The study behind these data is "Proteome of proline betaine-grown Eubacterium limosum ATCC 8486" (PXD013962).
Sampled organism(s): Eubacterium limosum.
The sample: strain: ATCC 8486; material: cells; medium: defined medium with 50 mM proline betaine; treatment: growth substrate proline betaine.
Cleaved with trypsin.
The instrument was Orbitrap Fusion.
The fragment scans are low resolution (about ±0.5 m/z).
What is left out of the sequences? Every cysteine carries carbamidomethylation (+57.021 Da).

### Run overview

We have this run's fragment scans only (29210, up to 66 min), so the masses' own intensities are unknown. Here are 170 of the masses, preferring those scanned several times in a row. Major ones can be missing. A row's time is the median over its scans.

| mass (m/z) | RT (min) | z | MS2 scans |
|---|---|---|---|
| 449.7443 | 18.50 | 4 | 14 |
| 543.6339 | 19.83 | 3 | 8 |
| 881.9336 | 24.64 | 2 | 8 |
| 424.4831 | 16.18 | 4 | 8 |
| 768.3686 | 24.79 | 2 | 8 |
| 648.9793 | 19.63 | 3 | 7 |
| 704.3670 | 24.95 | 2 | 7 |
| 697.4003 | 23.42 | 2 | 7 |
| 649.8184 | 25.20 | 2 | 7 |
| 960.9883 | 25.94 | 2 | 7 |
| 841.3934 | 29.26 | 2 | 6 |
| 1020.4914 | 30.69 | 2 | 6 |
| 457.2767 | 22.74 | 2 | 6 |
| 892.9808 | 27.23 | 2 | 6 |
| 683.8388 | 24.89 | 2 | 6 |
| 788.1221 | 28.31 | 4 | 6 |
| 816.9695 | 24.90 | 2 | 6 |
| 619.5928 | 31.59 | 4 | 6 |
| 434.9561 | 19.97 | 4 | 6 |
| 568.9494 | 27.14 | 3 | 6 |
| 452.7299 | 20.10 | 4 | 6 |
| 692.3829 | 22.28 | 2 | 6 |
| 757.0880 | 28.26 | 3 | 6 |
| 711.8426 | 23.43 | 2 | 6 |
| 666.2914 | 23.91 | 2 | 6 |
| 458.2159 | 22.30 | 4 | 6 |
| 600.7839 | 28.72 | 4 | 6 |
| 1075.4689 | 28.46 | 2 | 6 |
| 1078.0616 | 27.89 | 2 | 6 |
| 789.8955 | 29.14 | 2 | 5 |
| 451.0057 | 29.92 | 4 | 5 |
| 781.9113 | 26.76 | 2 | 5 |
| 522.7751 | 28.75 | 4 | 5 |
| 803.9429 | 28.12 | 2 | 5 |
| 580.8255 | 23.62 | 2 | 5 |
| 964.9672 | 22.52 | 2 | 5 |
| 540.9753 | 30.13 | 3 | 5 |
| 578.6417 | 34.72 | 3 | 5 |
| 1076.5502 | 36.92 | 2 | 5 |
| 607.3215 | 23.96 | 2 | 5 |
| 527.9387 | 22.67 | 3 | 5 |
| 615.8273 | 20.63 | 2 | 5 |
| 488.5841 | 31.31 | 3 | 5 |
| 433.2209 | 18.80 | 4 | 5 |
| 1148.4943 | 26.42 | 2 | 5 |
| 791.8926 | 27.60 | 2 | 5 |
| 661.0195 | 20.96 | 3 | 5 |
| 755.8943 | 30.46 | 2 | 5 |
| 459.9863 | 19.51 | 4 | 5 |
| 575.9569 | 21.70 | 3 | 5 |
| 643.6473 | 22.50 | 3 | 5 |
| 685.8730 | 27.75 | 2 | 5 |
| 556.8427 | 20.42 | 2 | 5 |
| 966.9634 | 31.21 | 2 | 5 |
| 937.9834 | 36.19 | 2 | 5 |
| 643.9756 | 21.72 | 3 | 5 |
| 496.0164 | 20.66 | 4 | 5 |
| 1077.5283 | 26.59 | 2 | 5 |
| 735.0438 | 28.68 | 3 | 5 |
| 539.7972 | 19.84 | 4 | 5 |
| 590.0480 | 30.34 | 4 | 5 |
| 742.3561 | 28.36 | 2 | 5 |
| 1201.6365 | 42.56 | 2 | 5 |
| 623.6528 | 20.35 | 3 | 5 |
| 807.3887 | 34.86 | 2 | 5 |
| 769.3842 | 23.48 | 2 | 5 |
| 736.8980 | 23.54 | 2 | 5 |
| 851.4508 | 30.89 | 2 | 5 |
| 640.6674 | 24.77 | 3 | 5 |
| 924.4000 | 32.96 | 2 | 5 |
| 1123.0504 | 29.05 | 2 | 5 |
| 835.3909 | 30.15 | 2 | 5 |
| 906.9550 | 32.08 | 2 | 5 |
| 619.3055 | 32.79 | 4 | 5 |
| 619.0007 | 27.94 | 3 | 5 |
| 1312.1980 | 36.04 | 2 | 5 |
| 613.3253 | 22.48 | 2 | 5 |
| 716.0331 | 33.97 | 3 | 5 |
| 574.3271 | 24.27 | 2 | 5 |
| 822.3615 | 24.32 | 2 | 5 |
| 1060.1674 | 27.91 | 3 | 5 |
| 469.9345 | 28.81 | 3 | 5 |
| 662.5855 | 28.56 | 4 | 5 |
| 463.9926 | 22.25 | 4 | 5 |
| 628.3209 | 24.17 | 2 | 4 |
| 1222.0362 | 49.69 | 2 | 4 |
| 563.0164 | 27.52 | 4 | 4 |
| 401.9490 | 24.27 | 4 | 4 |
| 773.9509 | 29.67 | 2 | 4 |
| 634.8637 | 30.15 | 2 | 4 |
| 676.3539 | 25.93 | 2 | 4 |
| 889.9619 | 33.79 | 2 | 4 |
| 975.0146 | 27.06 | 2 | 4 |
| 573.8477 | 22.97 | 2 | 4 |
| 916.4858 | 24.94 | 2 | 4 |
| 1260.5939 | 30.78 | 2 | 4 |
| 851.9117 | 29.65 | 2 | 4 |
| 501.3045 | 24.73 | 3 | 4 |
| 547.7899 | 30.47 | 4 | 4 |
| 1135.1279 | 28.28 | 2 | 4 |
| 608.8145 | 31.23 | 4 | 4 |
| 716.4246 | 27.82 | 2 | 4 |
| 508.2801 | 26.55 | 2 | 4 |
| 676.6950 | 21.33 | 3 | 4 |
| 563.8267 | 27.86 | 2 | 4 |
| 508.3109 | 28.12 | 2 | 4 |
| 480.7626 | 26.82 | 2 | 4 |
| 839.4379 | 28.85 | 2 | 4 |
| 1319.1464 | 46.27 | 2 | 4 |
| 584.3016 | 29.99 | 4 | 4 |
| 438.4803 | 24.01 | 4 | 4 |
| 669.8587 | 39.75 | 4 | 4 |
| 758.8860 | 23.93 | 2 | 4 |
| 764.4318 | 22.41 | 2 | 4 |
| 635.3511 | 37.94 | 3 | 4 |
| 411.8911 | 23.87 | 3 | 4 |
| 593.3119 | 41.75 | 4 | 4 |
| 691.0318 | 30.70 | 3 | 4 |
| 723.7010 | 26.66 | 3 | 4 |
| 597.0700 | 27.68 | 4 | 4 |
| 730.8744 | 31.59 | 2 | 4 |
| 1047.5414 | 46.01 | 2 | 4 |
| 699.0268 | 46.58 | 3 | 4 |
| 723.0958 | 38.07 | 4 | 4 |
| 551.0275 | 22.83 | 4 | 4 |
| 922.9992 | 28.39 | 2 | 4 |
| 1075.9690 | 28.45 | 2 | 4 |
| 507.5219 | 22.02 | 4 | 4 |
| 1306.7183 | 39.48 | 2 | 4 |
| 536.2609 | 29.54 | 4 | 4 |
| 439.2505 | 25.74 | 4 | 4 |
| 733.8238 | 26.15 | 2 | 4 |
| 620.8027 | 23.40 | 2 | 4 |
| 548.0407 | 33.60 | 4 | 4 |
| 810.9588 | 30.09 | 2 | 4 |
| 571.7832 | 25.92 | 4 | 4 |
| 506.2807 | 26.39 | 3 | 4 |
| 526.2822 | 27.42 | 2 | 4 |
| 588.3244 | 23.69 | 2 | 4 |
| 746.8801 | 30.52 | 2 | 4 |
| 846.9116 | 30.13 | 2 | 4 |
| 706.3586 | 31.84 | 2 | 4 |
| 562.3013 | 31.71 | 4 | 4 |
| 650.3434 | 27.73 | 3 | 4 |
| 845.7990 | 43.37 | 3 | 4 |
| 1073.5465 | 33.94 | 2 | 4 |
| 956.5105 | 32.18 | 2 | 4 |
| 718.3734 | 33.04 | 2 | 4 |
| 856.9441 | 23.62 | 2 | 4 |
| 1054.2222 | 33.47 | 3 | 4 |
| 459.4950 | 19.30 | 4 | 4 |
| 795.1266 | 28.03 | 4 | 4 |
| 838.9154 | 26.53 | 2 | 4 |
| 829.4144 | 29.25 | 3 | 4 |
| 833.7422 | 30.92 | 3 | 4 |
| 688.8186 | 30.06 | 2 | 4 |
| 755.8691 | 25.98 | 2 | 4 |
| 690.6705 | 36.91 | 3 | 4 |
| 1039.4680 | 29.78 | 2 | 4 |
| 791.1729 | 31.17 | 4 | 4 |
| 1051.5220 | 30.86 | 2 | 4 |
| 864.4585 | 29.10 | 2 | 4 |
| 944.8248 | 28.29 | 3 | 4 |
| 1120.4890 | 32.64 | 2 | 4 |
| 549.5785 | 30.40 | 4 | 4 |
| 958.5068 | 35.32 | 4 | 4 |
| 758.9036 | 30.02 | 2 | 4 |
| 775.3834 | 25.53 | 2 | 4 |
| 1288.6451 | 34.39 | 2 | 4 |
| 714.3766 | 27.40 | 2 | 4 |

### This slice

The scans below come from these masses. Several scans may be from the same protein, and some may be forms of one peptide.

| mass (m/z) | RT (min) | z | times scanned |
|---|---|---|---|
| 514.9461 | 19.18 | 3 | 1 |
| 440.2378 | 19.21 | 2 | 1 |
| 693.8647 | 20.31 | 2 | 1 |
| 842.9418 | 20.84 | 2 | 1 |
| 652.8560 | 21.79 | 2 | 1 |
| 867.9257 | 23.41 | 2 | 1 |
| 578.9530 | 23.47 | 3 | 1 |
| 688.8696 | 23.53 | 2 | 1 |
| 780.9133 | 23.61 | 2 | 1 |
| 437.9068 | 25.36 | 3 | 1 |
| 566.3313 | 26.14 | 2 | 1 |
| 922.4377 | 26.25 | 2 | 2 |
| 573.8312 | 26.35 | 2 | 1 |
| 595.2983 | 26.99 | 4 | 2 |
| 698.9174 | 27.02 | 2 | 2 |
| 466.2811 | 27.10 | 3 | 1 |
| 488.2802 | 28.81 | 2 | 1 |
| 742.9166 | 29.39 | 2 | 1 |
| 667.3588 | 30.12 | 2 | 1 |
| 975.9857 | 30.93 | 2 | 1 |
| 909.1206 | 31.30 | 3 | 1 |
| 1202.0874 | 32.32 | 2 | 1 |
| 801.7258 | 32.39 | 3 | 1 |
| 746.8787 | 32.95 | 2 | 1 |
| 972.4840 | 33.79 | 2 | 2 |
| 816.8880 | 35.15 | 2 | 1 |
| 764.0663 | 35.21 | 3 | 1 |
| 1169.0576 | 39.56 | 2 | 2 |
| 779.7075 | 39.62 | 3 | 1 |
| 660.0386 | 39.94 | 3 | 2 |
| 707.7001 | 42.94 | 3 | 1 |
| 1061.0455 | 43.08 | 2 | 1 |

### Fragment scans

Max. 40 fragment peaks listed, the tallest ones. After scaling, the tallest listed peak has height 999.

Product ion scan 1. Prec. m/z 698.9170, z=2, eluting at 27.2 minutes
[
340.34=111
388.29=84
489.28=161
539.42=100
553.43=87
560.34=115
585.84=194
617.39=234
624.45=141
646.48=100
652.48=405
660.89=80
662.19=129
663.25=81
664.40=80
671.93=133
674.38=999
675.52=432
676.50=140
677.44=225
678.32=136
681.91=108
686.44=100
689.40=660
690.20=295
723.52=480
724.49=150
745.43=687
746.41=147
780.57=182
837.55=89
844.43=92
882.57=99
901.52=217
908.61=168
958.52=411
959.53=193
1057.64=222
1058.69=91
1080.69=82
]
Peak annotations: 388.29: y4; 489.28: y5 +T; 560.34: y6 +A; 617.39: y7 +G; 674.38: y8 +G; 745.43: y9 +A; 844.43: y10 +V; 901.52: y11 +G; 958.52: y12 +G; 1057.64: y13 +V; 585.84: y14^2 +I; 340.34: b3 +ILI; 553.43: b6 +VGG; 652.48: b7 +V; 723.52: b8 +A; 780.57: b9 +G; 837.55: b10 +G; 908.61: b11 +A; 1080.69: b13 +TA; 624.45: a7; 675.52: y8+i; 724.49: b8+i; 746.41: y9+i; 959.53: y12+i; 1058.69: y13+i
What it could be: {"ILIVGGVAGGATAAAR": "99%"}
Source protein: Pyridine nucleotide-disulfide oxidoreductase (B2M23_01280, A0AAC9QRD9)

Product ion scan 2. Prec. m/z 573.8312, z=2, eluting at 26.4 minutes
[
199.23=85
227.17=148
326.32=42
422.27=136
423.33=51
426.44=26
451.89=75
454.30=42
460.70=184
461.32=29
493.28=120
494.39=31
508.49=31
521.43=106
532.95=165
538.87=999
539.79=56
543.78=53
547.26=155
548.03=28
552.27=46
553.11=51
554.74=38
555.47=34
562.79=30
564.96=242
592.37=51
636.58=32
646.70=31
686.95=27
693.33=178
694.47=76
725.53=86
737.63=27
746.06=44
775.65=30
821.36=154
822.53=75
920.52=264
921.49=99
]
Peak annotations: 422.27: y4; 493.28: y5 +A; 592.37: y6 +V; 693.33: y7 +T; 821.36: y8 +Q; 920.52: y9 +V; 460.70: y9^2; 227.17: b2 +LL; 326.32: b3 +V; 454.30: b4 +Q; 555.47: b5 +T; 725.53: b7 +VA; 636.58: b6-H2O; 199.23: a2; 426.44: a4; 564.96: p-H2O^2; 423.33: y4+i; 494.39: y5+i; 694.47: y7+i; 822.53: y8+i; 921.49: y9+i
What it could be: {"LLVQTVAGMSK": "99%"}
Source protein: Pyridine nucleotide-disulfide oxidoreductase (B2M23_01280, A0AAC9QRD9)

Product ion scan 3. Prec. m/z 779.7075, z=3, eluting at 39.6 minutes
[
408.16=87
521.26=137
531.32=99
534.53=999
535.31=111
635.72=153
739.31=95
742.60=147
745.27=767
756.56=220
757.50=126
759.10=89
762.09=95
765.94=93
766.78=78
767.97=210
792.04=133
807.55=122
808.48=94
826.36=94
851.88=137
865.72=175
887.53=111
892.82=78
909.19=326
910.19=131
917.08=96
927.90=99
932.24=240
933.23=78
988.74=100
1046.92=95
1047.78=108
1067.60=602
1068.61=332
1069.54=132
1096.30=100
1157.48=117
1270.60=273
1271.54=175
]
Peak annotations: 531.32: y5; 807.55: y7 +YI; 1067.60: y9 +PY; 534.53: y9^2; 756.56: y13^2; 792.04: y14^2 +A; 865.72: y15^2 +F; 909.19: y16^2 +S; 1046.92: y18^2 +YI; 408.16: b3 +DEY; 521.26: b4 +I; 826.36: b7 +SFA; 1157.48: b10 +NCG; 1270.60: b11 +L; 635.72: b11^2; 765.94: b13^2 +PY; 1096.30: b19^2; 1068.61: y9+i; 1271.54: b11+i
What it could be: {"DEYISFANCGLPYYIGDVIK": "99%"}
Source protein: Pyridine nucleotide-disulfide oxidoreductase (B2M23_01280, A0AAC9QRD9)

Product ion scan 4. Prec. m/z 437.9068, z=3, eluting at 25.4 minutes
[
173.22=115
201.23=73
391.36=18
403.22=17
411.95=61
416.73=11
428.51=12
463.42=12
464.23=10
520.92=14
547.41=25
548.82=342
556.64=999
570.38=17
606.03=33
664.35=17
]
Peak annotations: 556.64: y10^2; 606.03: y11^2 +V; 201.23: b2 +TV; 547.41: y10-H2O^2; 173.22: a2
What it could be: {"TVADHINGIPFK": "90%"}
Source protein: Pyridine nucleotide-disulfide oxidoreductase (B2M23_01280, A0AAC9QRD9)

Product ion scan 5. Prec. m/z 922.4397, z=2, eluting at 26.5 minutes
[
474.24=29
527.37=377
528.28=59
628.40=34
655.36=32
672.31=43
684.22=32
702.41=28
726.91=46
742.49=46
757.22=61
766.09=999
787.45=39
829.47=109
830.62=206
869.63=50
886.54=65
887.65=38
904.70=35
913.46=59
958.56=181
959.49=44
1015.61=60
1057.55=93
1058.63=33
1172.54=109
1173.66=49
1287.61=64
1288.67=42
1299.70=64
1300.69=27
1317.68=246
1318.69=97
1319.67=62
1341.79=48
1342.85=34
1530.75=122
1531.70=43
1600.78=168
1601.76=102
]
Peak annotations: 527.37: y5; 742.49: y7 +SQ; 829.47: y8 +S; 958.56: y9 +E; 1057.55: y10 +V; 1530.75: y14; 766.09: y14^2; 830.62: y15^2 +E; 672.31: b6; 787.45: b7 +D; 886.54: b8 +V; 1015.61: b9 +E; 1317.68: b12 +SSQ; 1600.78: b15 +PGE; 1299.70: b12-H2O; 1172.54: y11 or b11-NH3; 913.46: p-H2O^2; 528.28: y5+i; 887.65: b8+i; 959.49: y9+i; 1058.63: y10+i; 1318.69: b12+i; 1531.70: y14+i; 1601.76: b15+i
What it could be: {"LAEPNFDVESSQPGEPK": "99%"}
Source protein: Pyridine nucleotide-disulfide oxidoreductase (B2M23_01280, A0AAC9QRD9)

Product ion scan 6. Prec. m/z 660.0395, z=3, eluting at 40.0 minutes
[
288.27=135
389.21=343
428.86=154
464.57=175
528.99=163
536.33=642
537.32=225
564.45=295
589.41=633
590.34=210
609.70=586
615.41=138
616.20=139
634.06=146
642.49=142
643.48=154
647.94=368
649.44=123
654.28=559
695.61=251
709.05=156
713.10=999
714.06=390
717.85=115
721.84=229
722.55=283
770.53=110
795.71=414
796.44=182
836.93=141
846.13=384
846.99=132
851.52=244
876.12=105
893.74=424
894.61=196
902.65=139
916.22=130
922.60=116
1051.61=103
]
Peak annotations: 288.27: y2 +LR; 389.21: y3 +T; 536.33: y4 +F; 649.44: y5 +I; 851.52: y7 +DS; 922.60: y8 +A; 1051.61: y9 +E; 695.61: y13^2; 589.41: b6; 428.86: b9^2 +PGL; 464.57: b10^2 +A; 528.99: b11^2 +E; 564.45: b12^2 +A; 721.84: b15^2 +DSI; 795.71: b16^2 +F; 846.13: b17^2 +T; 902.65: b18^2 +L; 713.10: b15-H2O^2; 836.93: b17-H2O^2; 893.74: b18-H2O^2; 654.28: p-H2O^3; 537.32: y4+i; 590.34: b6+i
What it could be: {"PIAPPIPGLAEADSIFTLR": "90%"}
Source protein: Pyridine nucleotide-disulfide oxidoreductase (B2M23_01280, A0AAC9QRD9)

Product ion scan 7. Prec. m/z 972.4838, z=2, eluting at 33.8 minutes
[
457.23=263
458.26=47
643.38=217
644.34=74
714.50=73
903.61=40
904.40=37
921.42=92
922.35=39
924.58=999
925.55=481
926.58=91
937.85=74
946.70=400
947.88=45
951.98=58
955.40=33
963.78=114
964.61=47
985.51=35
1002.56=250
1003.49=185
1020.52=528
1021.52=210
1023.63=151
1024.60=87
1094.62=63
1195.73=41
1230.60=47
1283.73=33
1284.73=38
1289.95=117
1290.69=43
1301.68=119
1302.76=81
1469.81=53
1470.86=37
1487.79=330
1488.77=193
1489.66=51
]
Peak annotations: 457.23: y4; 643.38: y5 +W; 714.50: y6 +A; 924.58: y8 +PL; 1023.63: y9 +V; 1094.62: y10 +A; 1195.73: y11 +T; 921.42: b9; 1020.52: b10 +V; 1230.60: b12 +PL; 1301.68: b13 +A; 1487.79: b14 +W; 1002.56: b10-H2O; 1283.73: b13-H2O; 1284.73: b13-NH3; 1469.81: b14-H2O; 963.78: p-H2O^2; 458.26: y4+i; 644.34: y5+i; 922.35: b9+i; 925.55: y8+i; 1021.52: b10+i; 1024.60: y9+i; 1302.76: b13+i; 1488.77: b14+i
What it could be: {"DFVDGSQTAVPLAWPANR": "90%"}
Source protein: Pyridine nucleotide-disulfide oxidoreductase (B2M23_01280, A0AAC9QRD9)

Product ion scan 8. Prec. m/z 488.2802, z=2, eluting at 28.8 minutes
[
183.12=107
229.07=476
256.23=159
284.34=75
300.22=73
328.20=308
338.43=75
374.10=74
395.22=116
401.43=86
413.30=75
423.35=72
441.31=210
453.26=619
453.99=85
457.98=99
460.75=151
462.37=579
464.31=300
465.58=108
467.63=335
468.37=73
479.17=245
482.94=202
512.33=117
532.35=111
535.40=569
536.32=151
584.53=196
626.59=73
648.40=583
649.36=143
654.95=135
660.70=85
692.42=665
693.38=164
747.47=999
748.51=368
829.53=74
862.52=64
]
Peak annotations: 464.31: y4; 535.40: y5 +A; 648.40: y6 +I; 747.47: y7 +V; 374.10: y7^2; 862.52: y8 +D; 229.07: b2 +ID; 328.20: b3 +V; 441.31: b4 +I; 512.33: b5 +A; 829.53: b8 +SVM; 423.35: b4-H2O; 300.22: a3; 413.30: a4; 479.17: p-H2O^2; 536.32: y5+i; 649.36: y6+i; 748.51: y7+i
What it could be: {"IDVIASVMK": "99%"}
Source protein: Pyridine nucleotide-disulfide oxidoreductase (B2M23_01280, A0AAC9QRD9)

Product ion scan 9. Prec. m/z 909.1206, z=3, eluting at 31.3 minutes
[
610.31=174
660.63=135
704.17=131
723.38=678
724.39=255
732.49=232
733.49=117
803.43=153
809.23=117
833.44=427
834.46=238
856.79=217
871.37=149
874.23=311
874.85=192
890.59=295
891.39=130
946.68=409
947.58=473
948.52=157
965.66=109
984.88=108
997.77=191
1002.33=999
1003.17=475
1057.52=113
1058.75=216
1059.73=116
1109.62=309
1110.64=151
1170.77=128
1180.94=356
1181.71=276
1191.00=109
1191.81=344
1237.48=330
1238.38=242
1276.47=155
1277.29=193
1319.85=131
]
Peak annotations: 732.49: y6; 833.44: y7 +T; 946.68: y8 +I; 1109.62: y9 +Y; 1319.85: y11 +PL; 660.63: y11^2; 1002.33: y17^2; 1058.75: y18^2 +I; 1180.94: y20^2 +DE; 1237.48: y21^2 +I; 610.31: b5; 723.38: b6 +I; 704.17: b12^2; 809.23: b14^2 +PL; 890.59: b15^2 +Y; 997.77: b17^2 +IT; 1191.00: b20^2 +CQV; 1276.47: b22^2 +GL; 724.39: b6+i; 733.49: y6+i; 834.46: y7+i; 1110.64: y9+i
What it could be: {"DHIDEIPVDKDEPLYITCQVGLR": "99%"}
Source protein: Pyridine nucleotide-disulfide oxidoreductase (B2M23_01280, A0AAC9QRD9)

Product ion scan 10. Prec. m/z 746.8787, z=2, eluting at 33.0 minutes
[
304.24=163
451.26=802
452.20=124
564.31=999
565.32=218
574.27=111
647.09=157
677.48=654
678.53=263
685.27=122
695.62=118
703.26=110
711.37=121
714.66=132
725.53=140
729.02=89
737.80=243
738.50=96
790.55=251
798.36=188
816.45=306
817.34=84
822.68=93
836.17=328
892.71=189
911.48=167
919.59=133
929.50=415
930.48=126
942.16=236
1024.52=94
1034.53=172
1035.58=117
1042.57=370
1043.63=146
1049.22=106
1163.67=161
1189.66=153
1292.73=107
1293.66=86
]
Peak annotations: 304.24: y2 +ER; 451.26: y3 +F; 564.31: y4 +L; 677.48: y5 +I; 790.55: y6 +I; 919.59: y7 +E; 1034.53: y8 +D; 1163.67: y9 +E; 1292.73: y10 +E; 647.09: y10^2; 574.27: b5; 703.26: b6 +E; 816.45: b7 +I; 929.50: b8 +I; 1042.57: b9 +L; 1189.66: b10 +F; 685.27: b6-H2O; 798.36: b7-H2O; 911.48: b8-H2O; 1024.52: b9-H2O; 737.80: p-H2O^2; 452.20: y3+i; 565.32: y4+i; 678.53: y5+i; 817.34: b7+i; 930.48: b8+i; 1035.58: y8+i; 1043.63: b9+i; 1293.66: y10+i
What it could be: {"LSEEDEIILFER": "99%"}
Source protein: Pyridine nucleotide-disulfide oxidoreductase (B2M23_01280, A0AAC9QRD9)

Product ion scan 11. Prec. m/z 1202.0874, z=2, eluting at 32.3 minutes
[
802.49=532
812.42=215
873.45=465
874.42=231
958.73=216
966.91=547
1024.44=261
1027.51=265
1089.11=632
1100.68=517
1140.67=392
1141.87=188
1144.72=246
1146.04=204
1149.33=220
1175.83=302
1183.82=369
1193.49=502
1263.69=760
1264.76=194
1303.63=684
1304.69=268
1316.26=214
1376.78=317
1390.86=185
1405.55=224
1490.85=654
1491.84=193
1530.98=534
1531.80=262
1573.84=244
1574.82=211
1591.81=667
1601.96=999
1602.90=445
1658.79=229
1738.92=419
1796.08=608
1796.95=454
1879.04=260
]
Peak annotations: 802.49: y7; 873.45: y8 +A; 1100.68: y10 +NL; 1263.69: y11 +Y; 1376.78: y12 +L; 1490.85: y13 +N; 1591.81: y14 +T; 1738.92: y15 +F; 1796.08: y16 +G; 966.91: y17^2 +H; 1024.44: y18^2 +D; 1089.11: y19^2 +E; 1146.04: y20^2 +L; 812.42: b7; 1027.51: b9 +TN; 1140.67: b10 +L; 1303.63: b11 +Y; 1530.98: b13 +NL; 1601.96: b14 +A; 1658.79: b15 +G; 1879.04: b17 +GY; 1573.84: y14-H2O or a14; 1193.49: p-H2O^2; 874.42: y8+i; 1141.87: b10+i; 1264.76: y11+i; 1304.69: b11+i; 1491.84: y13+i; 1531.80: b13+i; 1602.90: b14+i; 1796.95: y16+i
What it could be: {"ILEDHGFTNLYNLAGGYNTYK": "99%"}
Source protein: Pyridine nucleotide-disulfide oxidoreductase (B2M23_01280, A0AAC9QRD9)

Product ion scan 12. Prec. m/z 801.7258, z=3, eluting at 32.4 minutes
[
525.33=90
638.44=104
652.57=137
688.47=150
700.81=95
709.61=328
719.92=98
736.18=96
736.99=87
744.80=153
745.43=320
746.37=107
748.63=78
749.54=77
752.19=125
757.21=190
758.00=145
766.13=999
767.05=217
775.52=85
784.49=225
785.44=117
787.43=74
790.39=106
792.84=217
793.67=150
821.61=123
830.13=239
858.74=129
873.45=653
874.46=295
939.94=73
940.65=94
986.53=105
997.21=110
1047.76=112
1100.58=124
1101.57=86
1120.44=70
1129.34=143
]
Peak annotations: 525.33: y4; 688.47: y5 +Y; 745.43: y6 +G; 873.45: y8 +AG; 986.53: y9 +L; 1100.58: y10 +N; 652.57: b11^2; 709.61: b12^2 +N; 766.13: b13^2 +L; 830.13: b15^2 +AG; 858.74: b16^2 +G; 939.94: b17^2 +Y; 997.21: b18^2 +N; 1047.76: b19^2 +T; 1129.34: b20^2 +Y; 787.43: y14-H2O^2; 784.49: y7-H2O or a7; 746.37: y6+i; 874.46: y8+i; 1101.57: y10+i
What it could be: {"ILEDHGFTNLYNLAGGYNTYK": "90%"}
Source protein: Pyridine nucleotide-disulfide oxidoreductase (B2M23_01280, A0AAC9QRD9)

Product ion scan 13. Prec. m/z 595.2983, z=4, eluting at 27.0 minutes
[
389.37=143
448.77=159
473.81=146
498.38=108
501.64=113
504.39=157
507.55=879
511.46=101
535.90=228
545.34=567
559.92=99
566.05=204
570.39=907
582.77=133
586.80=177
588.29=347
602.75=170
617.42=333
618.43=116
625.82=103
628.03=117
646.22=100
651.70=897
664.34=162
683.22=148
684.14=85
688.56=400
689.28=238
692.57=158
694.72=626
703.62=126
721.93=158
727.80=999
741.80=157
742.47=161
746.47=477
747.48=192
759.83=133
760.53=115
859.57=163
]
Peak annotations: 389.37: y3 +TLR; 504.39: y4 +D; 617.42: y5 +L; 746.47: y6 +E; 859.57: y7 +L; 628.03: y11^2; 692.57: y12^2 +E; 559.92: y15^3 +GHV; 651.70: y18^3 +FGA; 727.80: y20^3 +VE; 448.77: b9^2; 498.38: b10^2 +V; 703.62: b14^2; 760.53: b15^2 +N; 507.55: b15^3; 545.34: b16^3 +L; 588.29: b17^3 +E; 625.82: b13-H2O^2 or b18^3; 694.72: y19^3 or b14-H2O^2; 618.43: y5+i; 747.48: y6+i
What it could be: {"TPVEFGAGHVEGSHNLELDTLR": "99%"}
Source protein: Pyridine nucleotide-disulfide oxidoreductase (B2M23_01280, A0AAC9QRD9)

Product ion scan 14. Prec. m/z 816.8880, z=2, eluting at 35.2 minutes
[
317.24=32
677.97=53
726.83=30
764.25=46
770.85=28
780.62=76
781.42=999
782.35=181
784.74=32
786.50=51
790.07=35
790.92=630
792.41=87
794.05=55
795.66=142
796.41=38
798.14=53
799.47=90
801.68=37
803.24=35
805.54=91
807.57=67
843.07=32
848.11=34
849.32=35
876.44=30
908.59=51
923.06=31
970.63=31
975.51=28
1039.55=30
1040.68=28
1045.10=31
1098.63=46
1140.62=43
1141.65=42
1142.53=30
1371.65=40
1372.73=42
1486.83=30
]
Peak annotations: 317.24: y3 +GIK; 908.59: y8; 1039.55: y9 +M; 1140.62: y10 +T; 1371.65: y12 +AC; 1372.73: b12; 807.57: p-H2O^2
What it could be: {"FIACTMSMELMGIK with an M+1 precursor": "85%"}
Source protein: Pyridine nucleotide-disulfide oxidoreductase (B2M23_01280, A0AAC9QRD9)

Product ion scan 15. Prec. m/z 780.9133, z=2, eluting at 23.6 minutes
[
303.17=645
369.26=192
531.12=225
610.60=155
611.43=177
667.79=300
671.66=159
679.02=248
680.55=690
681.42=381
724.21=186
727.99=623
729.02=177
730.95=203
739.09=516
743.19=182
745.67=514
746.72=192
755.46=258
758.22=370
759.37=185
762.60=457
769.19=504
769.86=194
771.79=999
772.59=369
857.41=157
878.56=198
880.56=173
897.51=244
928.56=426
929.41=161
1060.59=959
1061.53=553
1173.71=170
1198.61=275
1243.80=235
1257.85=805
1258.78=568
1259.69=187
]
Peak annotations: 303.17: y2 +QR; 769.19: y6; 897.51: y7 +Q; 1060.59: y8 +Y; 1173.71: y9 +I; 680.55: y11^2 +SV; 1257.85: b11; 880.56: y7-NH3; 369.26: b4-H2O; 531.12: y4 or y8^2; 771.79: p-H2O^2; 1061.53: y8+i; 1258.78: b11+i
What it could be: {"TVSVIYQTHLDQR with an M+1 precursor": "98%"}
Source protein: CRISPR-associated endonuclease Cas1 (cas1, A0AAC9W267)

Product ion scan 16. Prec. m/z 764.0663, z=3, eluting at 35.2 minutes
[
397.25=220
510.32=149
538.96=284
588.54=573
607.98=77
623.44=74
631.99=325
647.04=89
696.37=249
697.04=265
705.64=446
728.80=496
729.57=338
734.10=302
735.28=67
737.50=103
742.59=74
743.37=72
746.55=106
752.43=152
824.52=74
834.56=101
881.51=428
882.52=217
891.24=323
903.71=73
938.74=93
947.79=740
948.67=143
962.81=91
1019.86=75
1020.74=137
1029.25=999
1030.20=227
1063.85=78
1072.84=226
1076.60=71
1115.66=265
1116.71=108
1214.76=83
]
Peak annotations: 397.25: y3 +YSK; 510.32: y4 +L; 623.44: y5 +L; 824.52: y7 +NS; 881.51: y8 +G; 1115.66: y10 +SF; 1214.76: y11 +V; 607.98: y11^2; 1076.60: b10; 538.96: b10^2; 588.54: b11^2 +V; 631.99: b12^2 +S; 705.64: b13^2 +F; 734.10: b14^2 +G; 834.56: b16^2 +NS; 891.24: b17^2 +L; 947.79: b18^2 +L; 1029.25: b19^2 +Y; 1072.84: b20^2 +S; 696.37: b13-H2O^2; 938.74: b18-H2O^2; 1063.85: b20-H2O^2; 882.52: y8+i; 1116.71: y10+i
What it could be: {"RPPDNPTNALVSFGNSLLYSK": "99%"}
Source protein: CRISPR-associated endonuclease Cas1 (cas1, A0AAC9W267)

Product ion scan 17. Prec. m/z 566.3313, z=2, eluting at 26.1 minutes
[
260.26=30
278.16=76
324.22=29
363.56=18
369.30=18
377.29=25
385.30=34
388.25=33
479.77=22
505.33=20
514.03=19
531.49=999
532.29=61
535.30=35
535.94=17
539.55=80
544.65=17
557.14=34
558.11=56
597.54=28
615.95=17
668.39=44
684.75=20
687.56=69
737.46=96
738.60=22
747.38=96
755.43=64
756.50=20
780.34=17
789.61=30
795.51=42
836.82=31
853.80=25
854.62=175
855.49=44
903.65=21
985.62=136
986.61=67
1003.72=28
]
Compared with scan 8, this peptide measures about 156.10 Da heavier. The peaks in common include that scan's y5 and y7. Shifted by that mass: that scan's b2 to 385.30 (b3 here), b4 to 597.54 (b5 here), b5 to 668.39 (b6 here), b8 to 985.62 (b9 here).
Peak annotations: 278.16: y2 +MK; 377.29: y3 +V; 535.30: y5 +AS; 747.38: y7 +VI; 385.30: b3 +RID; 597.54: b5 +VI; 668.39: b6 +A; 755.43: b7 +S; 854.62: b8 +V; 985.62: b9 +M; 260.26: y2-H2O; 737.46: b7-H2O; 738.60: b7-H2O+i; 756.50: b7+i; 855.49: b8+i; 986.61: b9+i
What it could be: {"RIDVIASVMK": "99%"}
Source protein: Pyridine nucleotide-disulfide oxidoreductase (B2M23_01280, A0AAC9QRD9)

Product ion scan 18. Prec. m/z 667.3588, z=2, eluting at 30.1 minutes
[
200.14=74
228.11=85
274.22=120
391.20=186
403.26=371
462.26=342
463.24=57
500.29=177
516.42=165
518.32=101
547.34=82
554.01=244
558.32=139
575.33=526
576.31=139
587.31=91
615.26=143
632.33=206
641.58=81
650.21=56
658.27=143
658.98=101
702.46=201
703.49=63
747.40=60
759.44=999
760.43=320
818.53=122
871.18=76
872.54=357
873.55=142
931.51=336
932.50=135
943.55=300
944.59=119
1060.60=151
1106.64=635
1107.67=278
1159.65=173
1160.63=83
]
Peak annotations: 274.22: y2 +VR; 403.26: y3 +E; 516.42: y4 +I; 587.31: y5 +A; 702.46: y6 +D; 759.44: y7 +G; 872.54: y8 +I; 943.55: y9 +A; 1106.64: y10 +Y; 554.01: y10^2; 228.11: b2 +NI; 391.20: b3 +Y; 462.26: b4 +A; 575.33: b5 +I; 632.33: b6 +G; 747.40: b7 +D; 818.53: b8 +A; 931.51: b9 +I; 1060.60: b10 +E; 1159.65: b11 +V; 558.32: b5-NH3; 615.26: b6-NH3; 200.14: a2; 547.34: a5; 658.27: p-H2O^2; 463.24: b4+i; 576.31: b5+i; 703.49: y6+i; 760.43: y7+i; 873.55: y8+i; 932.50: b9+i; 944.59: y9+i; 1107.67: y10+i; 1160.63: b11+i
What it could be: {"NIYAIGDAIEVR": "99%"}
Source protein: Pyridine nucleotide-disulfide oxidoreductase (B2M23_01280, A0AAC9QRD9)

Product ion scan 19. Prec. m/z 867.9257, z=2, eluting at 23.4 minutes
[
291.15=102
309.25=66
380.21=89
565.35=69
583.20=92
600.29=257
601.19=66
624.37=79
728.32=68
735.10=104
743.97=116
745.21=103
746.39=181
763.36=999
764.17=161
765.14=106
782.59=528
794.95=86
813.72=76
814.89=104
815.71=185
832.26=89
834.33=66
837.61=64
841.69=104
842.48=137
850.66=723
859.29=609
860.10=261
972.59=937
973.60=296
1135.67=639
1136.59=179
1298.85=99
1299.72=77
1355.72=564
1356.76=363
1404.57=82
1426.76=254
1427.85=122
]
Peak annotations: 972.59: y9; 1135.67: y10 +Y; 1298.85: y11 +Y; 1355.72: y12 +G; 1426.76: y13 +A; 782.59: y14^2 +H; 309.25: b3 +GNH; 380.21: b4 +A; 600.29: b6 +GY; 763.36: b7 +Y; 1404.57: b13; 794.95: b15^2 +AL; 728.32: y7-H2O; 291.15: b3-H2O; 583.20: b6-NH3; 842.48: b8-H2O; 746.39: y7 or b7-NH3; 859.29: p-H2O^2; 601.19: b6+i; 764.17: b7+i; 973.60: y9+i; 1136.59: y10+i; 1299.72: y11+i; 1356.76: y12+i; 1427.85: y13+i
What it could be: {"GNHAGYYPESTNIALK": "99%"}
Source protein: Pyridine nucleotide-disulfide oxidoreductase (B2M23_01280, A0AAC9QRD9)

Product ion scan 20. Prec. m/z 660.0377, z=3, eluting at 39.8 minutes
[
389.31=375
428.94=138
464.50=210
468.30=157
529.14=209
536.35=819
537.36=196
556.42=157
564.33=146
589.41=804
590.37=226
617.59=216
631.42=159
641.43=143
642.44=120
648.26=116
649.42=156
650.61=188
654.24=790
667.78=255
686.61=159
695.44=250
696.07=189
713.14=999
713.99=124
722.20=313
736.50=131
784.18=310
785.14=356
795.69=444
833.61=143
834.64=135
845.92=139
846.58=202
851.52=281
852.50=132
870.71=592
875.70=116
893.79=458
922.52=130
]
Same precursor as scan 6 and at about the same time. The peaks in common include that scan's b16^2, b17^2, y3, y4, y5, y7, y8 and y13^2.
Peak annotations: 389.31: y3 +TLR; 536.35: y4 +F; 649.42: y5 +I; 736.50: y6 +S; 851.52: y7 +D; 922.52: y8 +A; 695.44: y13^2; 589.41: b6; 428.94: b9^2 +PGL; 464.50: b10^2 +A; 529.14: b11^2 +E; 564.33: b12^2 +A; 722.20: b15^2 +DSI; 795.69: b16^2 +F; 845.92: b17^2 +T; 631.42: y5-H2O; 713.14: b15-H2O^2; 893.79: b18-H2O^2; 686.61: b7 or y13-H2O^2; 654.24: p-H2O^3; 537.36: y4+i; 590.37: b6+i; 852.50: y7+i
What it could be: {"PIAPPIPGLAEADSIFTLR": "90%"}
Source protein: Pyridine nucleotide-disulfide oxidoreductase (B2M23_01280, A0AAC9QRD9)

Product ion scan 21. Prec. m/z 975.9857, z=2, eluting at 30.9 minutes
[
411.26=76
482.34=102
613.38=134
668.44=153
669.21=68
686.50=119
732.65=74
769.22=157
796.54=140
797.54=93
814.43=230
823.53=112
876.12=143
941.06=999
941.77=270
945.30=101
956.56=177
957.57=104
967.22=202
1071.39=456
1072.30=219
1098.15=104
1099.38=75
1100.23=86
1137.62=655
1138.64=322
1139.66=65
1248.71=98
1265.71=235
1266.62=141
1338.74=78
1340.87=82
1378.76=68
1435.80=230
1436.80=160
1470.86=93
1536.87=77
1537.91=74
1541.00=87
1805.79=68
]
Peak annotations: 411.26: y3 +TYK; 482.34: y4 +A; 613.38: y5 +M; 823.53: y7 +PL; 1137.62: y10 +CPG; 1265.71: y11 +Q; 1378.76: y12 +L; 1435.80: y13 +G; 1536.87: y14 +T; 769.22: y14^2; 876.12: y16^2 +DV; 686.50: b7; 814.43: b8 +Q; 1071.39: b10 +CP; 1338.74: b13 +GPL; 1541.00: b15 +MA; 1248.71: y11-NH3; 668.44: b7-H2O; 796.54: b8-H2O; 956.56: b9-H2O; 967.22: p-H2O^2; 957.57: b9-H2O+i; 1072.30: b10+i; 1138.64: y10+i; 1266.62: y11+i; 1436.80: y13+i; 1537.91: y14+i
What it could be: {"TVDVTGLQCPGPLMATYK": "99%"}
Source protein: Pyridine nucleotide-disulfide oxidoreductase (B2M23_01280, A0AAC9QRD9)

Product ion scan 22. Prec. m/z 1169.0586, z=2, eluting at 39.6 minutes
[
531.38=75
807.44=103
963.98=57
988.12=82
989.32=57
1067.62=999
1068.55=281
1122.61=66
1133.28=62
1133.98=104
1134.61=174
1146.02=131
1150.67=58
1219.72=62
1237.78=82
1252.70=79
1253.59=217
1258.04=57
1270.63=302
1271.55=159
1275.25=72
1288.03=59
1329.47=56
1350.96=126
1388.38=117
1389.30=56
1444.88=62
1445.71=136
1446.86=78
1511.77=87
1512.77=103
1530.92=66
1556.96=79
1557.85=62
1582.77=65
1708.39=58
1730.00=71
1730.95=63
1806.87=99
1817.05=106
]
Same neutral mass as scan 3, at another charge and at about the same time. Shared peaks include that scan's b11, y5, y7 and y9.
Peak annotations: 531.38: y5; 807.44: y7 +YI; 1067.62: y9 +PY; 1237.78: y11 +GL; 1511.77: y13 +NC; 1582.77: y14 +A; 1730.00: y15 +F; 1817.05: y16 +S; 1270.63: b11; 1530.92: b13 +PY; 1806.87: b15 +YI; 1219.72: y11-H2O; 1252.70: b11-H2O; 1253.59: b11-NH3; 1512.77: b13-H2O; 1068.55: y9+i; 1271.55: b11+i; 1730.95: y15+i
What it could be: {"DEYISFANCGLPYYIGDVIK": "90%"}
Source protein: Pyridine nucleotide-disulfide oxidoreductase (B2M23_01280, A0AAC9QRD9)

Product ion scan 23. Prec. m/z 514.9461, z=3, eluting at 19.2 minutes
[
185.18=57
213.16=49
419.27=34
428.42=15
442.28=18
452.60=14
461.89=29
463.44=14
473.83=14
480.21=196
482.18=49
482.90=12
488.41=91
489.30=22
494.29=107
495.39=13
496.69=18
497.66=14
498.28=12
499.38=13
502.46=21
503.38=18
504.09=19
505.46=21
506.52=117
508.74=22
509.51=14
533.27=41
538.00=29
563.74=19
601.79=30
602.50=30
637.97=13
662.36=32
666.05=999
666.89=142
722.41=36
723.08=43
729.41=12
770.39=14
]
Peak annotations: 533.27: y4; 502.46: y9^2; 538.00: y10^2 +A; 601.79: y11^2 +Q; 666.05: y13^2 +GA; 722.41: y14^2 +L; 482.18: y14^3; 213.16: b2 +VL; 185.18: a2
What it could be: {"VLGAQAVGQEGTEKR": "99%"}
Source protein: Pyridine nucleotide-disulfide oxidoreductase (B2M23_01280, A0AAC9QRD9)

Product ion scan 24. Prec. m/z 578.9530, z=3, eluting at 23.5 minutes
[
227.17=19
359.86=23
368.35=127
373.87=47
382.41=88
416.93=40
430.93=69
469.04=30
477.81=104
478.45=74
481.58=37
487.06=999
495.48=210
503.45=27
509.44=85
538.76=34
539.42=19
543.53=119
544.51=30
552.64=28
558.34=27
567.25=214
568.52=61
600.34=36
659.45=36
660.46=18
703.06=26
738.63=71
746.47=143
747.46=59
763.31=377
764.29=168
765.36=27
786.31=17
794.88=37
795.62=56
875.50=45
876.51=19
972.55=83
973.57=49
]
Same neutral mass as scan 19, in a different charge state and at about the same time. Shared peaks include scan 19's b6, b7, b15^2 and y9.
Peak annotations: 558.34: y5; 659.45: y6 +T; 746.47: y7 +S; 373.87: y7^2; 875.50: y8 +E; 972.55: y9 +P; 487.06: y9^2; 568.52: y10^2 +Y; 600.34: b6; 763.31: b7 +Y; 382.41: b7^2; 430.93: b8^2 +P; 495.48: b9^2 +E; 538.76: b10^2 +S; 703.06: b13^2 +TNI; 738.63: b14^2 +A; 794.88: b15^2 +L; 477.81: y9-H2O^2; 660.46: y6+i; 747.46: y7+i; 764.29: b7+i; 876.51: y8+i; 973.57: y9+i
What it could be: {"GNHAGYYPESTNIALK": "99%"}
Source protein: Pyridine nucleotide-disulfide oxidoreductase (B2M23_01280, A0AAC9QRD9)

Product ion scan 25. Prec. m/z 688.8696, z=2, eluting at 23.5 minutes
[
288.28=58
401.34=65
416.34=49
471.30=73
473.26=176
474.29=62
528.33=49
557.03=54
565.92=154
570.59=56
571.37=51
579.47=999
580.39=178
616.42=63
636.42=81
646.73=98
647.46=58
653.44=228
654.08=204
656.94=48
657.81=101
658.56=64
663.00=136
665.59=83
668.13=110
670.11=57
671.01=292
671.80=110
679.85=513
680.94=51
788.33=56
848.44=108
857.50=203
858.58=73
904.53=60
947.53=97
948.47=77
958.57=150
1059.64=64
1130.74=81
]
Peak annotations: 288.28: y2 +LR; 416.34: y3 +Q; 473.26: y4 +G; 857.50: y8; 958.57: y9 +T; 1059.64: y10 +T; 1130.74: y11 +A; 565.92: y11^2; 904.53: b9; 557.03: y11-H2O^2; 401.34: b4-H2O; 788.33: b8-NH3; 679.85: p-H2O^2; 474.29: y4+i; 858.58: y8+i
What it could be: {"VFATTGNNVGQLR": "99%"}
Source protein: Pyridine nucleotide-disulfide oxidoreductase (B2M23_01280, A0AAC9QRD9)

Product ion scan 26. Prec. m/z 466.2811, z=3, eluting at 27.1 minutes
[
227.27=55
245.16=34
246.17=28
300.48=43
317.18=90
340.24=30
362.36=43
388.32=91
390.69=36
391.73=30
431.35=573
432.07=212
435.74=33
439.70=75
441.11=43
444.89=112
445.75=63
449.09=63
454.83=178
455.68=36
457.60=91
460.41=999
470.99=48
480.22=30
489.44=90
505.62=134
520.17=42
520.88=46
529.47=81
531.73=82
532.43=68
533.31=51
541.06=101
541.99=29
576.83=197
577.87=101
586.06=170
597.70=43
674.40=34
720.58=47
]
Same neutral mass as scan 1, at another charge and at about the same time. The peaks in common include scan 1's b3, y4, y5, y8 and y14^2.
Peak annotations: 317.18: y3 +AAR; 388.32: y4 +A; 489.44: y5 +T; 674.40: y8 +GGA; 529.47: y13^2; 586.06: y14^2 +I; 227.27: b2 +IL; 340.24: b3 +I; 362.36: b8^2; 454.83: b11^2 +GGA; 505.62: b12^2 +T; 541.06: b13^2 +A; 576.83: b14^2 or y14-H2O^2; 460.41: p-H2O^3
What it could be: {"ILIVGGVAGGATAAAR": "99%"}
Source protein: Pyridine nucleotide-disulfide oxidoreductase (B2M23_01280, A0AAC9QRD9)

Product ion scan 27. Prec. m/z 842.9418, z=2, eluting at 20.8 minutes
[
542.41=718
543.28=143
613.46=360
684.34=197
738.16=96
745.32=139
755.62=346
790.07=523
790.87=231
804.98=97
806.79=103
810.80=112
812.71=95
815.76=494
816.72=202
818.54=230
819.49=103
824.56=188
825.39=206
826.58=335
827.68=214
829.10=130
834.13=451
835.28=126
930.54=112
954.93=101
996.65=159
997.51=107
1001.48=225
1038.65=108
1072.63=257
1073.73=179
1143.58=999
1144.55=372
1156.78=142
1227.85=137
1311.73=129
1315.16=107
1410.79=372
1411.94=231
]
Peak annotations: 542.41: y5; 613.46: y6 +A; 755.62: y8 +AA; 826.58: y9 +A; 996.65: y11 +GL; 1156.78: y12 +C; 1227.85: y13 +A; 930.54: b11; 1001.48: b12 +A; 1072.63: b13 +A; 1143.58: b14 +A; 1311.73: b16 +PA; 1410.79: b17 +V; 834.13: p-H2O^2; 543.28: y5+i; 827.68: y9+i; 997.51: y11+i; 1073.73: b13+i; 1144.55: b14+i; 1411.94: b17+i
What it could be: {"KGGGASACGLAAAAPAVQK": "99%"}
Source protein: Pyridine nucleotide-disulfide oxidoreductase (B2M23_01280, A0AAC9QRD9)

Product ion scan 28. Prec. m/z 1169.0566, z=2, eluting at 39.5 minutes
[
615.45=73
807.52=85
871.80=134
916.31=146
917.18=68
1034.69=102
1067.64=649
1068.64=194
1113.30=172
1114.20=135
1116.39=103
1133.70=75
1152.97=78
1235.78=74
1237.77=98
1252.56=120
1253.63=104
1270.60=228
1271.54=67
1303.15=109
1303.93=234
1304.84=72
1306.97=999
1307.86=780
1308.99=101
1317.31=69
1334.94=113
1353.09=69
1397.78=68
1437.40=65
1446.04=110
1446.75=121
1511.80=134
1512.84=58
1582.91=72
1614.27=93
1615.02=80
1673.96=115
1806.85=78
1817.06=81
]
The same neutral mass as scan 3, at another charge and at about the same time. Shared peaks include that scan's b11, y7 and y9.
Peak annotations: 807.52: y7; 1067.64: y9 +PY; 1237.77: y11 +GL; 1397.78: y12 +C; 1511.80: y13 +N; 1582.91: y14 +A; 1817.06: y16 +SF; 1270.60: b11; 1806.85: b15; 1252.56: b11-H2O; 1068.64: y9+i; 1253.63: b11-H2O+i; 1271.54: b11+i
What it could be: {"DEYISFANCGLPYYIGDVIK": "90%"}
Source protein: Pyridine nucleotide-disulfide oxidoreductase (B2M23_01280, A0AAC9QRD9)

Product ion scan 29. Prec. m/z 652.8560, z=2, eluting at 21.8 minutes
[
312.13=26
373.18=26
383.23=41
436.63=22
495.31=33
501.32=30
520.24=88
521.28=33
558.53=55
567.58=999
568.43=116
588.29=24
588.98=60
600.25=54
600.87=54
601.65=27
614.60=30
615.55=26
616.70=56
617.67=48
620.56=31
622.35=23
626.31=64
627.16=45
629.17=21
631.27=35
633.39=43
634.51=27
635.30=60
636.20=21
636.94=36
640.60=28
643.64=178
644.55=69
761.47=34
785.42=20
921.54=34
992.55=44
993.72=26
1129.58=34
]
Peak annotations: 312.13: y2 +HR; 383.23: y3 +A; 520.24: y4 +H; 633.39: y5 +I; 761.47: y6 +Q; 567.58: y9^2 +PFQ; 921.54: b8; 992.55: b9 +A; 1129.58: b10 +H; 643.64: p-H2O^2; 521.28: y4+i; 993.72: b9+i
What it could be: {"GLPFQQIHAHR with an M+1 precursor": "99%"}
Source protein: Pyridine nucleotide-disulfide oxidoreductase (B2M23_01280, A0AAC9QRD9)

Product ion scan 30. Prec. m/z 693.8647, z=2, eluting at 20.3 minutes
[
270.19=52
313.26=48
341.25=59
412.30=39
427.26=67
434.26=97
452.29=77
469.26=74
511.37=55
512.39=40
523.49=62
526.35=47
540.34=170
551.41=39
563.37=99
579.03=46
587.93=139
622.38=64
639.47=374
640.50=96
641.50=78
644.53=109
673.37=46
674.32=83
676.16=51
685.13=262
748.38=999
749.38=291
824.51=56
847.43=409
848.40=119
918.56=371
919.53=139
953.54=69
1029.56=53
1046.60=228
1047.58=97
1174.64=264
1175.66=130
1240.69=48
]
Peak annotations: 434.26: y4; 563.37: y5 +E; 748.38: y7 +GQ; 847.43: y8 +V; 918.56: y9 +A; 1046.60: y10 +Q; 1174.64: y12 +GA; 587.93: y12^2; 644.53: y13^2 +L; 270.19: b3 +VLG; 341.25: b4 +A; 469.26: b5 +Q; 540.34: b6 +A; 639.47: b7 +V; 824.51: b9 +GQ; 953.54: b10 +E; 1240.69: b13 +GTE; 673.37: y6-H2O; 674.32: y6-NH3; 1029.56: y10-NH3; 452.29: b5-NH3; 622.38: b7-NH3; 313.26: a4; 685.13: p-H2O^2; 640.50: b7+i; 749.38: y7+i; 848.40: y8+i; 919.53: y9+i; 1047.58: y10+i; 1175.66: y12+i
What it could be: {"VLGAQAVGQEGTEK": "99%"}
Source protein: Pyridine nucleotide-disulfide oxidoreductase (B2M23_01280, A0AAC9QRD9)

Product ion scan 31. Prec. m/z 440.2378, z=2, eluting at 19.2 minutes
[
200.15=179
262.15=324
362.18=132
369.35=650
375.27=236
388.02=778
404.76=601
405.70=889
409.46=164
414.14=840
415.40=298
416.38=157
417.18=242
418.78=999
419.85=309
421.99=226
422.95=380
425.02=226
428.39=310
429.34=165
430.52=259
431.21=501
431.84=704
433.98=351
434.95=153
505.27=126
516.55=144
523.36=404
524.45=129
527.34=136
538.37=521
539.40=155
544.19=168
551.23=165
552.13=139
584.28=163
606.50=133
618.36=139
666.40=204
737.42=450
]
Peak annotations: 262.15: y2 +SR; 375.27: y3 +L; 538.37: y4 +Y; 666.40: y5 +Q; 737.42: y6 +A; 369.35: y6^2; 404.76: y7^2 +A; 505.27: b5; 618.36: b6 +L; 431.21: p-H2O^2; 539.40: y4+i
What it could be: {"AAAQYLSR": "99%"}
Source protein: DNA-binding transcriptional regulator (B2M23_19015, A0AAC9W4T7)

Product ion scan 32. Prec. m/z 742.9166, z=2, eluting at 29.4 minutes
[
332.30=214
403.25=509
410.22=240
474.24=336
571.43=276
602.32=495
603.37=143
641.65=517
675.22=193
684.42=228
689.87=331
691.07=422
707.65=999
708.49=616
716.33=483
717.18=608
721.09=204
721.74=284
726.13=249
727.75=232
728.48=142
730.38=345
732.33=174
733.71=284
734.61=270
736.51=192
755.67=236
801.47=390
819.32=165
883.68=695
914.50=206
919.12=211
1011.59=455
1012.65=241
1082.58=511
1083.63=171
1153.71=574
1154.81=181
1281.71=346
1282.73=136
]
Peak annotations: 332.30: y3 +QGK; 403.25: y4 +A; 474.24: y5 +A; 602.32: y7 +GA; 730.38: y8 +Q; 801.47: y9 +A; 914.50: y10 +I; 707.65: y15^2; 571.43: b6; 684.42: b7 +I; 1011.59: b11; 1082.58: b12 +A; 1153.71: b13 +A; 1281.71: b14 +Q; 733.71: p-H2O^2; 603.37: y7+i; 1012.65: b11+i; 1083.63: b12+i; 1154.81: b13+i; 1282.73: b14+i
What it could be: {"AIAAMIIAQGAAAQGK": "99%"}
Source protein: Pyridine nucleotide-disulfide oxidoreductase (B2M23_01280, A0AAC9QRD9)

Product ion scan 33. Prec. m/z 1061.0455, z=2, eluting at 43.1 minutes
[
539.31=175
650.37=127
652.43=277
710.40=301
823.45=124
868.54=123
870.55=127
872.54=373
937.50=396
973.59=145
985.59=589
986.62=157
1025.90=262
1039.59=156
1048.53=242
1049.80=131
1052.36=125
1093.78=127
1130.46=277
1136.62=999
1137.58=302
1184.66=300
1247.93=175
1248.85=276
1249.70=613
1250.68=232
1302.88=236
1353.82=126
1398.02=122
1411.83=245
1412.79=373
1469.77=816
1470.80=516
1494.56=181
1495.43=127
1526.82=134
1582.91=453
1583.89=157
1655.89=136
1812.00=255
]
Peak annotations: 710.40: y6; 823.45: y7 +I; 937.50: y8 +N; 1136.62: y10 +AQ; 1249.70: y11 +I; 1412.79: y12 +Y; 1469.77: y13 +G; 1582.91: y14 +L; 539.31: b5; 652.43: b6 +L; 872.54: b8 +GY; 985.59: b9 +I; 1184.66: b11 +AQ; 1411.83: b13 +NI; 1526.82: b14 +D; 1655.89: b15 +E; 1812.00: b17 +GV; 1048.53: y9-NH3; 1039.59: b10-NH3; 1052.36: p-H2O^2; 986.62: b9+i; 1137.58: y10+i; 1250.68: y11+i; 1470.80: y13+i; 1583.89: y14+i
What it could be: {"DPVNILGYIAQNIDEGVYK": "99%"}
Source protein: Pyridine nucleotide-disulfide oxidoreductase (B2M23_01280, A0AAC9QRD9)

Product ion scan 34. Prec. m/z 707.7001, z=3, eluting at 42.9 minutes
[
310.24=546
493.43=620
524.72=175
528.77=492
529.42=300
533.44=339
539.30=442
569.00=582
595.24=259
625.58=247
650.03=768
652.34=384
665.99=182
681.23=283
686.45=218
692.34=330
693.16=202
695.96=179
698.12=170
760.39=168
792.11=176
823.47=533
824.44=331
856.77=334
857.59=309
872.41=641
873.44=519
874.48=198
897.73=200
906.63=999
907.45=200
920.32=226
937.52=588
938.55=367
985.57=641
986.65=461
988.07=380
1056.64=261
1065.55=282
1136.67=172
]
The same neutral mass as scan 33, at another charge and at about the same time. Shared peaks include that scan's b5, b6, b8, b9, y7, y8 and y10.
Peak annotations: 310.24: y2 +YK; 595.24: y5 +EGV; 823.47: y7 +ID; 937.52: y8 +N; 1065.55: y9 +Q; 533.44: y9^2; 1136.67: y10 +A; 569.00: y10^2; 625.58: y11^2 +I; 792.11: y14^2 +LGY; 539.30: b5; 652.34: b6 +L; 872.41: b8 +GY; 985.57: b9 +I; 493.43: b9^2; 1056.64: b10 +A; 528.77: b10^2; 650.03: b12^2 +QN; 856.77: b16^2; 906.63: b17^2 +V; 988.07: b18^2 +Y; 897.73: b17-H2O^2; 824.44: y7+i; 938.55: y8+i; 986.65: b9+i
What it could be: {"DPVNILGYIAQNIDEGVYK": "99%"}
Source protein: Pyridine nucleotide-disulfide oxidoreductase (B2M23_01280, A0AAC9QRD9)

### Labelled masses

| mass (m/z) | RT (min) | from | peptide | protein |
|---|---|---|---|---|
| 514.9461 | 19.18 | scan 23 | VLGAQAVGQEGTEKR | Pyridine nucleotide-disulfide oxidoreductase (A0AAC9QRD9) |
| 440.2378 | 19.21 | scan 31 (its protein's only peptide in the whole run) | AAAQYLSR | DNA-binding transcriptional regulator (A0AAC9W4T7) (rests on one peptide) |
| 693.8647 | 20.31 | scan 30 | VLGAQAVGQEGTEK | Pyridine nucleotide-disulfide oxidoreductase (A0AAC9QRD9) |
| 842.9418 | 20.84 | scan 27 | KGGGASACGLAAAAPAVQK | Pyridine nucleotide-disulfide oxidoreductase (A0AAC9QRD9) |
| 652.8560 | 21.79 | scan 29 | GLPFQQIHAHR with an M+1 precursor | Pyridine nucleotide-disulfide oxidoreductase (A0AAC9QRD9) |
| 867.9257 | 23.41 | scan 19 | GNHAGYYPESTNIALK | Pyridine nucleotide-disulfide oxidoreductase (A0AAC9QRD9) |
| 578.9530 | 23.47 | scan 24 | GNHAGYYPESTNIALK | Pyridine nucleotide-disulfide oxidoreductase (A0AAC9QRD9) |
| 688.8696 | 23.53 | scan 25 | VFATTGNNVGQLR | Pyridine nucleotide-disulfide oxidoreductase (A0AAC9QRD9) |
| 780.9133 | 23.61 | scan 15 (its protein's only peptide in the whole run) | TVSVIYQTHLDQR with an M+1 precursor | cas1 (rests on one peptide) |
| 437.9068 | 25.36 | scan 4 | TVADHINGIPFK | Pyridine nucleotide-disulfide oxidoreductase (A0AAC9QRD9) |
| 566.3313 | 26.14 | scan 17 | RIDVIASVMK | Pyridine nucleotide-disulfide oxidoreductase (A0AAC9QRD9) |
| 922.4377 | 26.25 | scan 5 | LAEPNFDVESSQPGEPK | Pyridine nucleotide-disulfide oxidoreductase (A0AAC9QRD9) |
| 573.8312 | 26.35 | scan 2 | LLVQTVAGMSK | Pyridine nucleotide-disulfide oxidoreductase (A0AAC9QRD9) |
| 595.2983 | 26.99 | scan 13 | TPVEFGAGHVEGSHNLELDTLR | Pyridine nucleotide-disulfide oxidoreductase (A0AAC9QRD9) |
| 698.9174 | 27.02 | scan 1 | ILIVGGVAGGATAAAR | Pyridine nucleotide-disulfide oxidoreductase (A0AAC9QRD9) |
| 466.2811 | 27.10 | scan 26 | ILIVGGVAGGATAAAR | Pyridine nucleotide-disulfide oxidoreductase (A0AAC9QRD9) |
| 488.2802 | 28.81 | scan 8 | IDVIASVMK | Pyridine nucleotide-disulfide oxidoreductase (A0AAC9QRD9) |
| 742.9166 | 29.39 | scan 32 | AIAAMIIAQGAAAQGK | Pyridine nucleotide-disulfide oxidoreductase (A0AAC9QRD9) |
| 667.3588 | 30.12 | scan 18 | NIYAIGDAIEVR | Pyridine nucleotide-disulfide oxidoreductase (A0AAC9QRD9) |
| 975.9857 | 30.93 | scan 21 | TVDVTGLQCPGPLMATYK | Pyridine nucleotide-disulfide oxidoreductase (A0AAC9QRD9) |
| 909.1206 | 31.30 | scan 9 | DHIDEIPVDKDEPLYITCQVGLR | Pyridine nucleotide-disulfide oxidoreductase (A0AAC9QRD9) |
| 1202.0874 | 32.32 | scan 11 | ILEDHGFTNLYNLAGGYNTYK | Pyridine nucleotide-disulfide oxidoreductase (A0AAC9QRD9) |
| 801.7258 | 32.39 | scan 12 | ILEDHGFTNLYNLAGGYNTYK | Pyridine nucleotide-disulfide oxidoreductase (A0AAC9QRD9) |
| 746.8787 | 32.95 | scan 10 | LSEEDEIILFER | Pyridine nucleotide-disulfide oxidoreductase (A0AAC9QRD9) |
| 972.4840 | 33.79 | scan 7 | DFVDGSQTAVPLAWPANR | Pyridine nucleotide-disulfide oxidoreductase (A0AAC9QRD9) |
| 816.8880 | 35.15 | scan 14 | FIACTMSMELMGIK with an M+1 precursor | Pyridine nucleotide-disulfide oxidoreductase (A0AAC9QRD9) |
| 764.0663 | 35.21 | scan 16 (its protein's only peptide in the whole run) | RPPDNPTNALVSFGNSLLYSK | cas1 (rests on one peptide) |
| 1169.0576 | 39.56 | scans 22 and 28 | DEYISFANCGLPYYIGDVIK | Pyridine nucleotide-disulfide oxidoreductase (A0AAC9QRD9) |
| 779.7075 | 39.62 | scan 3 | DEYISFANCGLPYYIGDVIK | Pyridine nucleotide-disulfide oxidoreductase (A0AAC9QRD9) |
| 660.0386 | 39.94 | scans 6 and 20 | PIAPPIPGLAEADSIFTLR | Pyridine nucleotide-disulfide oxidoreductase (A0AAC9QRD9) |
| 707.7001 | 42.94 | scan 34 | DPVNILGYIAQNIDEGVYK | Pyridine nucleotide-disulfide oxidoreductase (A0AAC9QRD9) |
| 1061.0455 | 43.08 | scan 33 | DPVNILGYIAQNIDEGVYK | Pyridine nucleotide-disulfide oxidoreductase (A0AAC9QRD9) |

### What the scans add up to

- Scans 1, 2, 3, 4, 5, 6, 7, 8, 9, 10, 11, 12, 13, 14, 17, 18, 19, 20, 21, 22, 23, 24, 25, 26, 27, 28, 29, 30, 32, 33 and 34: 24 peptides of Pyridine nucleotide-disulfide oxidoreductase (B2M23_01280, A0AAC9QRD9). These scans cover residues 4-19, 23-54, 59-69, 117-135, 284-313, 317-328, 344-356, 359-385, 395-418, 442-460, 482-526, 533-553, 559-575, 589-606, 657-675, 689-704 and 787-800 of its 829 residues.
- Scans 15 and 16: 2 peptides of CRISPR-associated endonuclease Cas1 (cas1, A0AAC9W267). These scans cover residues 183-216 of its 332 residues.